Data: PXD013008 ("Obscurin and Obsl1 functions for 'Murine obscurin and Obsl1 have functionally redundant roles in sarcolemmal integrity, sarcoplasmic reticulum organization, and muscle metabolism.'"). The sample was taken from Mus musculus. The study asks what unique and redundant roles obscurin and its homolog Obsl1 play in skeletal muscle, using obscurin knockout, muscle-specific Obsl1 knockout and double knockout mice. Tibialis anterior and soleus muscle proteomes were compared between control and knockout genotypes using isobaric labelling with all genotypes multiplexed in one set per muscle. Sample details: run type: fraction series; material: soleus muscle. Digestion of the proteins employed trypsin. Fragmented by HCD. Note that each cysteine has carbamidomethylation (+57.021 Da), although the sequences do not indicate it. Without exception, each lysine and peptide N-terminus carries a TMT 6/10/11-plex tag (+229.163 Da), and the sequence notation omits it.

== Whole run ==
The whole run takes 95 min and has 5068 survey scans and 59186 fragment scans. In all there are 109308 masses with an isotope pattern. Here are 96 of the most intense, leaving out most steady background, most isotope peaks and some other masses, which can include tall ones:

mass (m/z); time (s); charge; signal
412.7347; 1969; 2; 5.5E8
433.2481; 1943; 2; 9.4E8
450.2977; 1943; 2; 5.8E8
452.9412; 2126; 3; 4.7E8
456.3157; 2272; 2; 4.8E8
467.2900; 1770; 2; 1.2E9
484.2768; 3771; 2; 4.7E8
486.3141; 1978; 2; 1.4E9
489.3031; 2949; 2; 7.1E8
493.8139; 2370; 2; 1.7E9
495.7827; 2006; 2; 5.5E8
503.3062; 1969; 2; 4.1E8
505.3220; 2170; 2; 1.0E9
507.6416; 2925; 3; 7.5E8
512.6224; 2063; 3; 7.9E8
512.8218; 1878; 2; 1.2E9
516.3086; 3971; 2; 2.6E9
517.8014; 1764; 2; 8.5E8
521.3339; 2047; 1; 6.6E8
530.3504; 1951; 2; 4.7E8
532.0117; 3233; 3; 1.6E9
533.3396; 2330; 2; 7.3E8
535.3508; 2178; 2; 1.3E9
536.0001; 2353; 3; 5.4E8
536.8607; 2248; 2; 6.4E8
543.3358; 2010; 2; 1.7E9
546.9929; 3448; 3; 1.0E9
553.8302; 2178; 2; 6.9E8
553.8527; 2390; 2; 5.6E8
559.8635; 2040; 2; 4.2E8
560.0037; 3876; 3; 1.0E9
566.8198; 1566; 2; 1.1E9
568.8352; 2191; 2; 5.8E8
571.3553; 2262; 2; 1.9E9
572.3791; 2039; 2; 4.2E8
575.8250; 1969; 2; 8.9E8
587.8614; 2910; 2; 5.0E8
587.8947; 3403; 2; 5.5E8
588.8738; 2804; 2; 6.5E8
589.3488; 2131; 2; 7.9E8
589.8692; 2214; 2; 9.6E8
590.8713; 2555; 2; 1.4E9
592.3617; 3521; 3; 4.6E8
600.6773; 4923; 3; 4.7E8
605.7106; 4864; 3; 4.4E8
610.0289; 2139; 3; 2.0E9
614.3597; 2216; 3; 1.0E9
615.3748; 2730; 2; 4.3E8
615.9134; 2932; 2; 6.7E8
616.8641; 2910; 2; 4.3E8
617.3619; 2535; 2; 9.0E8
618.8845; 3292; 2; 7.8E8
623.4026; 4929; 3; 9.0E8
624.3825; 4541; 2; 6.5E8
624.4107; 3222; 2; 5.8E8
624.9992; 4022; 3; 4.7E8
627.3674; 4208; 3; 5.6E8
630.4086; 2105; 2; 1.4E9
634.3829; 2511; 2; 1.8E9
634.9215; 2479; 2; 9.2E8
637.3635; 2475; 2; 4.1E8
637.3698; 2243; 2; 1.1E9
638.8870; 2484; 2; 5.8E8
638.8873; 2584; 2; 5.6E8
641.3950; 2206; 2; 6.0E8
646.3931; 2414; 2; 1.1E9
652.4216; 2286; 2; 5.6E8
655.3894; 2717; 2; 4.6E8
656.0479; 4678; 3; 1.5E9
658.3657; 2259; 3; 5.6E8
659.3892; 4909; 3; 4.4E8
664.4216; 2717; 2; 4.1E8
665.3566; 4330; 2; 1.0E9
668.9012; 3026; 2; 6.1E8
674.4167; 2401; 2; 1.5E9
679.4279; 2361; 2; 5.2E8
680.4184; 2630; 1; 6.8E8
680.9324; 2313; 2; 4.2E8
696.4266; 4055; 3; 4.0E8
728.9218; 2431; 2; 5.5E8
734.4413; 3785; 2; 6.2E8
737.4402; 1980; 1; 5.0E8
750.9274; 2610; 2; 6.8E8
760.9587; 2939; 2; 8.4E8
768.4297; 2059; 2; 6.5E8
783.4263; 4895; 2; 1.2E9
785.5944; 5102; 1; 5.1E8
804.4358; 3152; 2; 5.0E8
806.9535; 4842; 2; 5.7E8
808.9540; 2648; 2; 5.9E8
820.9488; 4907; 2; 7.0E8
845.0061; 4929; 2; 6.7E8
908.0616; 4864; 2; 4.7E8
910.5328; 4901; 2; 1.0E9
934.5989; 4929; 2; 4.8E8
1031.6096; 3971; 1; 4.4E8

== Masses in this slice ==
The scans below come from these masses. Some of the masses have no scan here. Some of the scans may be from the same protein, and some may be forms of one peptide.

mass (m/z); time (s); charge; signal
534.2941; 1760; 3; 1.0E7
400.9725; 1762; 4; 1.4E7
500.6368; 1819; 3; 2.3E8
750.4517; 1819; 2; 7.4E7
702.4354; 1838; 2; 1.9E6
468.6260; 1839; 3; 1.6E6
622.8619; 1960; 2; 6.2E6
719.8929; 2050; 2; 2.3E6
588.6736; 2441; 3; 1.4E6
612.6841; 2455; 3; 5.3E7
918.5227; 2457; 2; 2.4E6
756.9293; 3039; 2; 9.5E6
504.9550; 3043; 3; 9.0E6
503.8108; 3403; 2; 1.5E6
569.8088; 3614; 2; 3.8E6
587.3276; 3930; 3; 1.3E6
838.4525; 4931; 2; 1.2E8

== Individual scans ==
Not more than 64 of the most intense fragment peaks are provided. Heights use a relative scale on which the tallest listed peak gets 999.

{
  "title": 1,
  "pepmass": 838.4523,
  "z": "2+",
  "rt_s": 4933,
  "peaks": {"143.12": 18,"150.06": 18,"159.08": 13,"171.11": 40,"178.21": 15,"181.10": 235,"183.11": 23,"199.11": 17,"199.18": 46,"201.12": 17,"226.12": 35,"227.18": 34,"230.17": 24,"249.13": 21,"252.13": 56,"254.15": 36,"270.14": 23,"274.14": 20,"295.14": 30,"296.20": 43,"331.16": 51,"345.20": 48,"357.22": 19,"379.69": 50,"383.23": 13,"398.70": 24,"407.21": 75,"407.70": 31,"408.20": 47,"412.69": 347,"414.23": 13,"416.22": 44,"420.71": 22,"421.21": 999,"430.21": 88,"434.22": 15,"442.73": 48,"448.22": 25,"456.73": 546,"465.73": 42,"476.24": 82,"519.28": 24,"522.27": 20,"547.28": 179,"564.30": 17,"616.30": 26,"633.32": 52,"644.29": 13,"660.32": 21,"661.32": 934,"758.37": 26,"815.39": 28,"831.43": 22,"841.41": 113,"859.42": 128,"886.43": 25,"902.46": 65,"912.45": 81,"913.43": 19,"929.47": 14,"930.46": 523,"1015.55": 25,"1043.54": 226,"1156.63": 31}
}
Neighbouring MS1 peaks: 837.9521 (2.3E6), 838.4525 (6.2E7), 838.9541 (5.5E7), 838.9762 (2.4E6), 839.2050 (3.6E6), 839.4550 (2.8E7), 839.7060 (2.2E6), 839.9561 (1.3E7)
Putative peptide: DMANPTALLLSAVM
Posterior probability: 0.99
Protein: Isocitrate dehydrogenase [NAD] subunit alpha, mitochondrial (Idh3a, Q9D6R2)
Labelled peaks:
661.32	b4
930.46	b7
181.10	int PT-H2O
1043.54	b8
547.28	b3
859.42	b6
841.41	b6-H2O
476.24	b2
912.45	b7-H2O
902.46	a7
252.13	int PTA-H2O
633.32	a4
345.20	b1
199.18	int LL-CO
171.11	int AV
227.18	int LL
1156.63	b9
758.37	b5
1015.55	a8
230.17	cleaved tag
519.28	a3
270.14	int PTA
183.11	int LS-H2O
831.43	a6
249.13	y2
913.43	b7-NH3
150.06	y1
143.12	int AV-CO
199.11	int PT
201.12	int LS
159.08	int SA
383.23	int PTAL
644.29	b4-NH3

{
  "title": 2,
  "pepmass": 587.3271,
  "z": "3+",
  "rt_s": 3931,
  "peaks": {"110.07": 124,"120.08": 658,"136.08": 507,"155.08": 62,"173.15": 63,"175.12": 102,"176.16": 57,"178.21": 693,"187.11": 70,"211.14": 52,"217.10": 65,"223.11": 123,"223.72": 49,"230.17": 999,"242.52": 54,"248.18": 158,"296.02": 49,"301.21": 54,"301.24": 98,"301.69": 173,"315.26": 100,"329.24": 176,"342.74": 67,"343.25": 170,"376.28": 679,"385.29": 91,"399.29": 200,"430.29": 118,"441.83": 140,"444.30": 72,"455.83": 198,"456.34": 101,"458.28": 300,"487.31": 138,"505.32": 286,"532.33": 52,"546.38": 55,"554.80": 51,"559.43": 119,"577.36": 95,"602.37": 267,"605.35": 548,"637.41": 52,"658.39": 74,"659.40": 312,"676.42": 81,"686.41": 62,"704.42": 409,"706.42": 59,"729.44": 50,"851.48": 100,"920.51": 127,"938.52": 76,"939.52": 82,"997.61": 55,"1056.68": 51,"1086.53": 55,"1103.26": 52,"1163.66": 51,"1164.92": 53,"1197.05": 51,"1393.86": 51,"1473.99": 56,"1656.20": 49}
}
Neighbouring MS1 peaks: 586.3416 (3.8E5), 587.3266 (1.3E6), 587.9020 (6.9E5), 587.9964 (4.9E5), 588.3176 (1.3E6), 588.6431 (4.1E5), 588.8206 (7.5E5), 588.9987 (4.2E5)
Putative peptide: VEFVFSYGPEK
Posterior probability: 0.99
Protein: Tensin-1 (Tns1, E9Q0S6)
Labelled peaks:
230.17	cleaved tag
376.28	y1
120.08	immonium F
605.35	b3
136.08	immonium Y
704.42	b4
659.40	y4
458.28	b2
505.32	y2
602.37	y3
329.24	b1
301.69	y3(2+)
487.31	y2-H2O
920.51	b6-H2O
430.29	a2
851.48	b5
301.24	a1
577.36	a3
939.52	b6 13C
676.42	a4
938.52	b6
686.41	b4-H2O
155.08	int GP

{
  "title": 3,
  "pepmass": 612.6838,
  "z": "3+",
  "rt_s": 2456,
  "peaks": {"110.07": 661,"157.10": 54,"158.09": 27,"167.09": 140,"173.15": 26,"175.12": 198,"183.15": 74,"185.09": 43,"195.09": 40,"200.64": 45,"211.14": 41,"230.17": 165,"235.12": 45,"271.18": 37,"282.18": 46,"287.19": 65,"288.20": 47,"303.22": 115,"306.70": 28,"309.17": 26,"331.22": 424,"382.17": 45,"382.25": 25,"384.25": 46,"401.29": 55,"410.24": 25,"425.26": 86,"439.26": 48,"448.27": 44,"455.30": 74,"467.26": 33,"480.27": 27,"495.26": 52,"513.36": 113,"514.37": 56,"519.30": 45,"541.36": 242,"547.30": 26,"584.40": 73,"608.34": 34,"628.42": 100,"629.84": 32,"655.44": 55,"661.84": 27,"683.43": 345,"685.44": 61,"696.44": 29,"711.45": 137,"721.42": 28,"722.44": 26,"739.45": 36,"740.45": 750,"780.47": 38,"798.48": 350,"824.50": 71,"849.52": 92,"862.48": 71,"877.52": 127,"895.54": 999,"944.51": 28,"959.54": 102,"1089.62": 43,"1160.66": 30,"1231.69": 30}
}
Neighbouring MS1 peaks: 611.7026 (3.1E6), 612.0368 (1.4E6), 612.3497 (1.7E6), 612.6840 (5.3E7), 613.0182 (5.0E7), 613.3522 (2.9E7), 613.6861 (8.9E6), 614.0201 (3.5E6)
Putative peptide: TPIAAGHPSM(+15.99)NLLLR
Posterior probability: 0.99
Protein: Isocitrate dehydrogenase [NAD] subunit alpha, mitochondrial (Idh3a, Q9D6R2)
Labelled peaks:
895.54	y8-CH4SO
740.45	b6
110.07	immonium H
331.22	b1
798.48	y7-CH4SO
683.43	b5
541.36	b3
175.12	y1
230.17	cleaved tag
167.09	int GH-CO
711.45	y6-CH4SO
877.52	b7
303.22	a1
513.36	a3
959.54	y8
628.42	y5
849.52	a7
183.15	int PI-CO
862.48	y7
514.37	y4
655.44	a5
401.29	y3
157.10	int PS-CO
439.26	b7(2+)
288.20	y2
282.18	int PIA
235.12	int HP
448.27	y8-CH4SO(2+)
185.09	int PS
1089.62	y10-CH4SO
211.14	int PI
195.09	int GH
271.18	y2-NH3
1231.69	y12-CH4SO
1160.66	y11-CH4SO
480.27	y8(2+)
661.84	b11(2+)
158.09	y1-NH3
722.44	b6-H2O
547.30	int PIAAGH
410.24	int PIAAG

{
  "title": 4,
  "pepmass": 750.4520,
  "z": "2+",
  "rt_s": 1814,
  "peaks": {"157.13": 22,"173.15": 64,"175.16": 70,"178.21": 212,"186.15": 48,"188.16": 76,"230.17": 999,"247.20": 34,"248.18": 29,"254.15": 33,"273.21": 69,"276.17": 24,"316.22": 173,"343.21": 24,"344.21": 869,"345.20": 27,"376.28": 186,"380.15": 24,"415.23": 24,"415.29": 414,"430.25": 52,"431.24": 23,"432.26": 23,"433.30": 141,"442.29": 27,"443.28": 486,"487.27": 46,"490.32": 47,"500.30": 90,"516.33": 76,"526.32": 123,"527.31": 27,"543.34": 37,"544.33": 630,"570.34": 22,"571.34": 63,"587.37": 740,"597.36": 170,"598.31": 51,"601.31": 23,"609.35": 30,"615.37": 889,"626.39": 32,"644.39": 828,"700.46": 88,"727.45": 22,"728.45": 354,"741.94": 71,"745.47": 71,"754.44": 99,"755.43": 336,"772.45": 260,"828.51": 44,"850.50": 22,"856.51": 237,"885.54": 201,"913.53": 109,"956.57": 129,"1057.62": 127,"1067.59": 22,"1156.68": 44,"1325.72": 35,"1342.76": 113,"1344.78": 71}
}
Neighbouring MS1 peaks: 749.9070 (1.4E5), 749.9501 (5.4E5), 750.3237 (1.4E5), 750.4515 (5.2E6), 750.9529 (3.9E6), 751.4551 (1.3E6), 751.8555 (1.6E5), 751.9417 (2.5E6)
Putative peptide: NVTAIQGPGGK
Posterior probability: 0.99
Protein: Isocitrate dehydrogenase [NAD] subunit alpha, mitochondrial (Idh3a, Q9D6R2)
Labelled peaks:
230.17	cleaved tag
615.37	b4
344.21	b1
644.39	y5
587.37	y4
544.33	b3
443.28	b2
415.29	a2
728.45	b5
755.43	y6-NH3
772.45	y6
856.51	b6
885.54	y7
376.28	y1
316.22	a1
597.36	b4-H2O
433.30	y2
956.57	y8
1057.62	y9
526.32	b3-H2O
913.53	b7
700.46	a5
516.33	a3
741.94	precursor-NH3(2+)
490.32	y3
1156.68	y10
828.51	a6
527.31	b3-NH3
570.34	y4-NH3

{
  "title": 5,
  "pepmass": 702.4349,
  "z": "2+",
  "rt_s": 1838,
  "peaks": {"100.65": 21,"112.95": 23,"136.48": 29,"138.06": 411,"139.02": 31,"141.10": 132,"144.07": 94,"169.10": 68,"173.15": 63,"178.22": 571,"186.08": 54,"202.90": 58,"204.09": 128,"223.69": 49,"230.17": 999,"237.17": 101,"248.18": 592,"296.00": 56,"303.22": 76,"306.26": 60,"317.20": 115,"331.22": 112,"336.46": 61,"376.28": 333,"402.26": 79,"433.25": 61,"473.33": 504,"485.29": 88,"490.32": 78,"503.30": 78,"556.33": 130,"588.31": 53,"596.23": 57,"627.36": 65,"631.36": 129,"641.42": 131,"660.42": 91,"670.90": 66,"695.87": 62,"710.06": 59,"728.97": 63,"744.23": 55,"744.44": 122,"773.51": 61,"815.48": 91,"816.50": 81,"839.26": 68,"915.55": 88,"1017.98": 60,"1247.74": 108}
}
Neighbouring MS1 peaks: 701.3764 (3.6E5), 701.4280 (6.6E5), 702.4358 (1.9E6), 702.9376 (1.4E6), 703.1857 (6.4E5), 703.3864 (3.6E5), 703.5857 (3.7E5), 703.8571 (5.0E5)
Putative peptide: TATQLAVNK
Posterior probability: 0.99
Protein: T-complex protein 1 subunit eta (Cct7, P80313)
Labelled peaks:
230.17	cleaved tag
376.28	y1
631.36	b4
744.44	b5
331.22	b1
815.48	b6
660.42	y4
485.29	b3-H2O
402.26	b2
490.32	y2
503.30	b3
303.22	a1
773.51	y5

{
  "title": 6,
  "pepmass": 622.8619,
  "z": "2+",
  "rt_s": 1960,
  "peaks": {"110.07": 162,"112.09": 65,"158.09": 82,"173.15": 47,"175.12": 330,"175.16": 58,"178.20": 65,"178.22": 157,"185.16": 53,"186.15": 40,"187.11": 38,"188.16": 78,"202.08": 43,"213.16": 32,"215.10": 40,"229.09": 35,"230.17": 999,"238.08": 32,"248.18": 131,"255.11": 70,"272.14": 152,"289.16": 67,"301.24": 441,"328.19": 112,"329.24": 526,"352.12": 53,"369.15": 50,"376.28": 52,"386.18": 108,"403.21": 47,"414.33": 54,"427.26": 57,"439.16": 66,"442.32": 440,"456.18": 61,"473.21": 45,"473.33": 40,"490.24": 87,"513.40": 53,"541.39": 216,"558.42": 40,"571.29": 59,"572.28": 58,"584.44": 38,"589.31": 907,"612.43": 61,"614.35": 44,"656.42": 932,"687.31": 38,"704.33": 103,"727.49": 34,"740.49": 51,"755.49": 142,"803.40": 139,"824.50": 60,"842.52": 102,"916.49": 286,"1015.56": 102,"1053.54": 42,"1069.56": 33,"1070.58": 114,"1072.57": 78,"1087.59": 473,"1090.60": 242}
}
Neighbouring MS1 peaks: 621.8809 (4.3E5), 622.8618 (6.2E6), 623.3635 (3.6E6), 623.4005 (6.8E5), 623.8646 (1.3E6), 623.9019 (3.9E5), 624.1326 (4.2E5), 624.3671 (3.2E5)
Putative peptide: VLVDVSNNR
Posterior probability: 0.99
Protein: Metalloreductase STEAP4 (Steap4, Q923B6)
Labelled peaks:
230.17	cleaved tag
656.42	b4
589.31	y5
329.24	b1
301.24	a1
442.32	b2
175.12	y1
916.49	y8
541.39	b3
272.14	y2-NH3
755.49	b5
803.40	y7
328.19	int LVD
386.18	y3-NH3
704.33	y6
842.52	b6
490.24	y4
158.09	y1-NH3
289.16	y2
112.09	immonium R-NH3
824.50	b6-H2O
571.29	y5-H2O
572.28	y5-NH3
427.26	int LVDV
414.33	a2
513.40	a3
185.16	int LV-CO
403.21	y3
473.21	y4-NH3
614.35	precursor-NH3(2+)
202.08	int SN
215.10	int VD
687.31	y6-NH3
187.11	int VS
229.09	int NN
727.49	a5
213.16	int LV

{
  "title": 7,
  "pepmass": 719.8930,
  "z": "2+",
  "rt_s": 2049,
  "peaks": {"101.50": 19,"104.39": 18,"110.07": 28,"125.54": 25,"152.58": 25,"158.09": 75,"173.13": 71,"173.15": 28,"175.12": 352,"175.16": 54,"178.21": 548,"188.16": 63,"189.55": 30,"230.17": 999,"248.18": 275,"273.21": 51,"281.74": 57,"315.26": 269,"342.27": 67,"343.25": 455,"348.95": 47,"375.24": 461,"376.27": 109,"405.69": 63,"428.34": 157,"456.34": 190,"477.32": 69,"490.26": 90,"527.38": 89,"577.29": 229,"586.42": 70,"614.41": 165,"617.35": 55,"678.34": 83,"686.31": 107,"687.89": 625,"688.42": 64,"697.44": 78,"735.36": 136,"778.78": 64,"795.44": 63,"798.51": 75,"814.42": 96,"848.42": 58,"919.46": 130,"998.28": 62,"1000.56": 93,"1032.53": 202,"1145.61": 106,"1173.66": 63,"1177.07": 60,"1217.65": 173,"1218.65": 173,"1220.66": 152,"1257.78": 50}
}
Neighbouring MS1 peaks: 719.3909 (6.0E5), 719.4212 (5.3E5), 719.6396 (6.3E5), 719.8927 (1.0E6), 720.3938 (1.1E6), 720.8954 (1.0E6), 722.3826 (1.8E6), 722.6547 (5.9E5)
Putative peptide: LIASM(+15.99)TSDSLR
Posterior probability: 0.99
Protein: Coagulation factor XIII A chain (F13a1, Q8BH61)
Labelled peaks:
230.17	cleaved tag
687.89	precursor-CH4SO(2+)
375.24	y3
343.25	b1
175.12	y1
315.26	a1
577.29	y5
1032.53	y10-CH4SO
456.34	b2
614.41	b4
428.34	a2
490.26	y4
527.38	b3
678.34	y6
697.44	b5-CH4SO
158.09	y1-NH3
586.42	a4

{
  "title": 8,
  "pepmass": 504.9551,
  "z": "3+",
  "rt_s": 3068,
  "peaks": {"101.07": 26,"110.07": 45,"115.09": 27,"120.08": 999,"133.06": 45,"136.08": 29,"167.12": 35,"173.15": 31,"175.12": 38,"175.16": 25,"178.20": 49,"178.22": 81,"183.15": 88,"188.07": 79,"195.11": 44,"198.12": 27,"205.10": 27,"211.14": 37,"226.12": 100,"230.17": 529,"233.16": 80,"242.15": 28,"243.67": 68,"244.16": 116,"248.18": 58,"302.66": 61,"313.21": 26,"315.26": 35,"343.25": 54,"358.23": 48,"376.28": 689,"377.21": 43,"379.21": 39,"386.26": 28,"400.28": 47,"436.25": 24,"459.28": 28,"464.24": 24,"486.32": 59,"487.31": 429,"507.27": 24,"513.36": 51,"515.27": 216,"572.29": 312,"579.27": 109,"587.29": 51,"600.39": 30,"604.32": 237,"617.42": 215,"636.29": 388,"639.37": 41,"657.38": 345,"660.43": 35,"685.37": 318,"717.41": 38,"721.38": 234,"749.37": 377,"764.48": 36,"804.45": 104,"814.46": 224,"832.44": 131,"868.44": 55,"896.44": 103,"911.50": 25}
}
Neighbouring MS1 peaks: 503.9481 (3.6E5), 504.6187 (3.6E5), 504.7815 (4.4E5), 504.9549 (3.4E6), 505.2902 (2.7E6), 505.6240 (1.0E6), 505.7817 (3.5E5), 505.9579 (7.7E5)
Putative peptide: M(+15.99)SDGLFLQK
Posterior probability: 0.99
Protein: Isocitrate dehydrogenase [NAD] subunit alpha, mitochondrial (Idh3a, Q9D6R2)
Labelled peaks:
120.08	immonium F
376.28	y1
230.17	cleaved tag
487.31	y2-NH3
636.29	b4
749.37	b5
685.37	b5-CH4SO
572.29	b4-CH4SO
721.38	a5
515.27	b3-CH4SO
617.42	y3
832.44	b6-CH4SO
244.16	y2-NH3(2+)
579.27	b3
896.44	b6
486.32	y2-H2O
377.21	b1
764.48	y4
600.39	y3-NH3
242.15	int LQ
101.07	immonium Q
436.25	a2
464.24	b2

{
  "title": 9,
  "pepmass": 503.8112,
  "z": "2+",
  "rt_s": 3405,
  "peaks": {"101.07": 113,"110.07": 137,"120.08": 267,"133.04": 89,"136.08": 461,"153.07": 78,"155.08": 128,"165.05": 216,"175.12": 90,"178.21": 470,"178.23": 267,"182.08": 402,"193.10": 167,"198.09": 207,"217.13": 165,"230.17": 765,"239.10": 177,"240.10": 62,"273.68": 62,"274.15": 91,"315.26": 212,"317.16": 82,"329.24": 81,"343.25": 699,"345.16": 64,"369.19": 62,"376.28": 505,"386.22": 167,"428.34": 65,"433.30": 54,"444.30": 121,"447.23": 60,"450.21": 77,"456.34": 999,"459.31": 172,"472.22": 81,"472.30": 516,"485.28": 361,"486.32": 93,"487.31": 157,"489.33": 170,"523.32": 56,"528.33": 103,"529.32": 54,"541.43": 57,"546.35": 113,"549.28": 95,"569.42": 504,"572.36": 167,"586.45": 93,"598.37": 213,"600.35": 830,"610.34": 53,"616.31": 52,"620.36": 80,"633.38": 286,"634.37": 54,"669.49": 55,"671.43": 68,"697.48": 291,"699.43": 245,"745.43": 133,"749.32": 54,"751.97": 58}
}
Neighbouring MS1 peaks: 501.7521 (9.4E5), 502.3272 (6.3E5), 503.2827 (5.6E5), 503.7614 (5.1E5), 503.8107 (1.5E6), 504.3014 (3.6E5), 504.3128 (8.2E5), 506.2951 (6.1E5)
Putative peptide: LLIQAGY
Posterior probability: 0.50
Alternative assignments: LLLQAGY, probability 0.50
The sequence fits with Ile and with Leu.
Protein: Protein phosphatase 1 regulatory subunit 12B (Ppp1r12b, Q8BG95) (or a close relative)
Labelled peaks (first sequence):
456.34	b2
230.17	cleaved tag
343.25	b1
569.42	b3
136.08	immonium Y
182.08	y1
697.48	b4
315.26	a1
239.10	y2
101.07	immonium Q
428.34	a2
541.43	a3
669.49	a4

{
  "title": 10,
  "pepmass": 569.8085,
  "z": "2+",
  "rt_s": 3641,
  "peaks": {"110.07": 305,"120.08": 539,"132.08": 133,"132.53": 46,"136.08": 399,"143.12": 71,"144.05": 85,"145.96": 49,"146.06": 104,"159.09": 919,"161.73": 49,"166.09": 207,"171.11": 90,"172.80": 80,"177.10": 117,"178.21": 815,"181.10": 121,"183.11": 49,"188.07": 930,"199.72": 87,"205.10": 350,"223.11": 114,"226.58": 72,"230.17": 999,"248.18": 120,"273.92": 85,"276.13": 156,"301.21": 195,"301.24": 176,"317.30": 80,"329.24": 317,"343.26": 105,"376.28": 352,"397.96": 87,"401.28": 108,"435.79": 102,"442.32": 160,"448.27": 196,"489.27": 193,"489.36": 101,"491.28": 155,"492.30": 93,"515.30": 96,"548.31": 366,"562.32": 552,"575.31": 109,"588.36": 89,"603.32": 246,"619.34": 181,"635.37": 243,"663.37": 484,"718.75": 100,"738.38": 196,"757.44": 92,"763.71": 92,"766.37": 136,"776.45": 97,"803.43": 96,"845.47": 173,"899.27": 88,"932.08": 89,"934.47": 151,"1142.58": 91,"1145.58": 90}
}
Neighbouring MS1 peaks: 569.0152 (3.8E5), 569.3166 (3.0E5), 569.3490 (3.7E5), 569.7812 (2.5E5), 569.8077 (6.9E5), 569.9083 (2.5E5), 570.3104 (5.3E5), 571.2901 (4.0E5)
Putative peptide: AFNTISAW
Posterior probability: 0.99
Protein: Metalloreductase STEAP4 (Steap4, Q923B6)
Labelled peaks:
230.17	cleaved tag
159.09	immonium W
562.32	b3
120.08	immonium F
663.37	b4
205.10	y1
635.37	a4
448.27	b2
301.21	b1
845.47	b6-H2O
276.13	y2
776.45	b5

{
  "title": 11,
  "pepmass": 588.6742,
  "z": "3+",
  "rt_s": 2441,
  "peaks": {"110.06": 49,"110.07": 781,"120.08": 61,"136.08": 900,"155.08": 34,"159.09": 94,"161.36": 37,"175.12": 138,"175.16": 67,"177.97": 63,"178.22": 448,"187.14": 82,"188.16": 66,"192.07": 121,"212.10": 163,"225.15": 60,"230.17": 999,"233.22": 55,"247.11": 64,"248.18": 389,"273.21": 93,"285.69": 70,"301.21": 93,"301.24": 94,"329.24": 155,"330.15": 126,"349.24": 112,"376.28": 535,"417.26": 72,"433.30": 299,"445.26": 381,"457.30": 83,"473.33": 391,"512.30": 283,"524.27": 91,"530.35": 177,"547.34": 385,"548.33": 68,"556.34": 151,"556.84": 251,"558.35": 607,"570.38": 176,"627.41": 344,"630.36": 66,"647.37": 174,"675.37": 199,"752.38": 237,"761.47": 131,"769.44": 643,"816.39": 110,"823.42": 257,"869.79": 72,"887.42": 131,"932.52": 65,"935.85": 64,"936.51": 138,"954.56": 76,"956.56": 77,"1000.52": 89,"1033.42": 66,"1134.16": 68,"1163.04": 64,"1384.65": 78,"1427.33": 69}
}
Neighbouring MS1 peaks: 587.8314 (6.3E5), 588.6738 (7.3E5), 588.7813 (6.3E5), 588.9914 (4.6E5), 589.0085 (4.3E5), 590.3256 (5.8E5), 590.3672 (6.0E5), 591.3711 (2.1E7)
Putative peptide: AGSLPNYATINGK
Posterior probability: 0.99
Protein: Tensin-1 (Tns1, E9Q0S6)
Labelled peaks:
230.17	cleaved tag
136.08	immonium Y
769.44	b6
558.35	b4
376.28	y1
547.34	y3
445.26	b3
433.30	y2
530.35	a4
761.47	y5
301.21	b1
273.21	a1
417.26	a3
932.52	b7

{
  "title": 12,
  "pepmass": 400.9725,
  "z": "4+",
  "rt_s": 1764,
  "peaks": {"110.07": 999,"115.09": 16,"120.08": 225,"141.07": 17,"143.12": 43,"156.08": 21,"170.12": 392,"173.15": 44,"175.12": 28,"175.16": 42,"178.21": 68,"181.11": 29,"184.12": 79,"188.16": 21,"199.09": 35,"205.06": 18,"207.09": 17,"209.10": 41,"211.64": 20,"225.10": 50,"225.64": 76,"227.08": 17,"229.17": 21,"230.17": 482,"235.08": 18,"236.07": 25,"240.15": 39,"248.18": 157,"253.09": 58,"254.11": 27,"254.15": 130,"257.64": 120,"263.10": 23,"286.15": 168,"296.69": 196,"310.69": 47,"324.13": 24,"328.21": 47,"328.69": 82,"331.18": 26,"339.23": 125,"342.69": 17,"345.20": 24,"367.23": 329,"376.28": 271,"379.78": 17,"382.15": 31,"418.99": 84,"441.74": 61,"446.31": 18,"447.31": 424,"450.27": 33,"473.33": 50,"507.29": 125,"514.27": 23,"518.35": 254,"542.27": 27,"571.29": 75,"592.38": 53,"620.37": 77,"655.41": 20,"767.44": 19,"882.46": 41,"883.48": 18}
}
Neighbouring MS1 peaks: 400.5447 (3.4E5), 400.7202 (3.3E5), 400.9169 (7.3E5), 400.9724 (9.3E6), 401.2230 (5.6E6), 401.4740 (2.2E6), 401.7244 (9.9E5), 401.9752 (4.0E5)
Putative peptide: HM(+15.99)GLFDHAAK
Posterior probability: 0.99
Protein: Isocitrate dehydrogenase [NAD] subunit alpha, mitochondrial (Idh3a, Q9D6R2)
Labelled peaks:
110.07	immonium H
230.17	cleaved tag
447.31	y2
367.23	b1
376.28	y1
518.35	y3
120.08	immonium F
286.15	b3(2+)
339.23	a1
507.29	y7-NH3(2+)
257.64	b2(2+)
184.12	b1(2+)
620.37	b4-CH4SO
571.29	b3
253.09	int DH
225.10	int DH-CO
328.21	y4(2+)
882.46	b6-CH4SO
209.10	int HA
450.27	b2-CH4SO
181.11	int HA-CO
542.27	b7(2+)
324.13	int DHA
514.27	b2
263.10	int FD
655.41	y4
767.44	b5-CH4SO
205.06	int M(+15.99)G
342.69	b4(2+)

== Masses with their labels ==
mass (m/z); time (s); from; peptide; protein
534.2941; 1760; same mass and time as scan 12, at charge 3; HM(+15.99)GLFDHAAK; Idh3a
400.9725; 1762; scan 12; HM(+15.99)GLFDHAAK; Idh3a
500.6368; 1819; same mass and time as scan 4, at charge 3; NVTAIQGPGGK; Idh3a
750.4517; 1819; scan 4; NVTAIQGPGGK; Idh3a
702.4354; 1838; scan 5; TATQLAVNK; Cct7
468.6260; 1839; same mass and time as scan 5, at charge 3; TATQLAVNK; Cct7
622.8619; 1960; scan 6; VLVDVSNNR; Steap4
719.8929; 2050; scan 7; LIASM(+15.99)TSDSLR; F13a1
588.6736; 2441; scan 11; AGSLPNYATINGK; Tns1
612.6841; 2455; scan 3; TPIAAGHPSM(+15.99)NLLLR; Idh3a
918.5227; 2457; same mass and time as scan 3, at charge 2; TPIAAGHPSM(+15.99)NLLLR; Idh3a
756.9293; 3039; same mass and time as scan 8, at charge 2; M(+15.99)SDGLFLQK; Idh3a
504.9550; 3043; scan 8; M(+15.99)SDGLFLQK; Idh3a
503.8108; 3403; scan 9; LLIQAGY (I or L uncertain); Ppp1r12b (or a close relative)
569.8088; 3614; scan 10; AFNTISAW; Steap4
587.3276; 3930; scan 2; VEFVFSYGPEK; Tns1
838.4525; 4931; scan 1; DMANPTALLLSAVM; Idh3a

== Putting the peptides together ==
- Scans 1, 3, 4, 8 and 12: 5 peptides of Isocitrate dehydrogenase [NAD] subunit alpha, mitochondrial (Idh3a, Q9D6R2). These scans cover residues 67-77, 101-115, 206-214, 300-313 and 317-326 of its 366 residues.
- Scans 2 and 11: 2 peptides of Tensin-1 (Tns1, E9Q0S6). These scans cover residues 471-481 and 1552-1564 of its 1888 residues.
- Scans 6 and 10: 2 peptides of Metalloreductase STEAP4 (Steap4, Q923B6). These scans cover residues 100-108 and 133-140 of its 470 residues.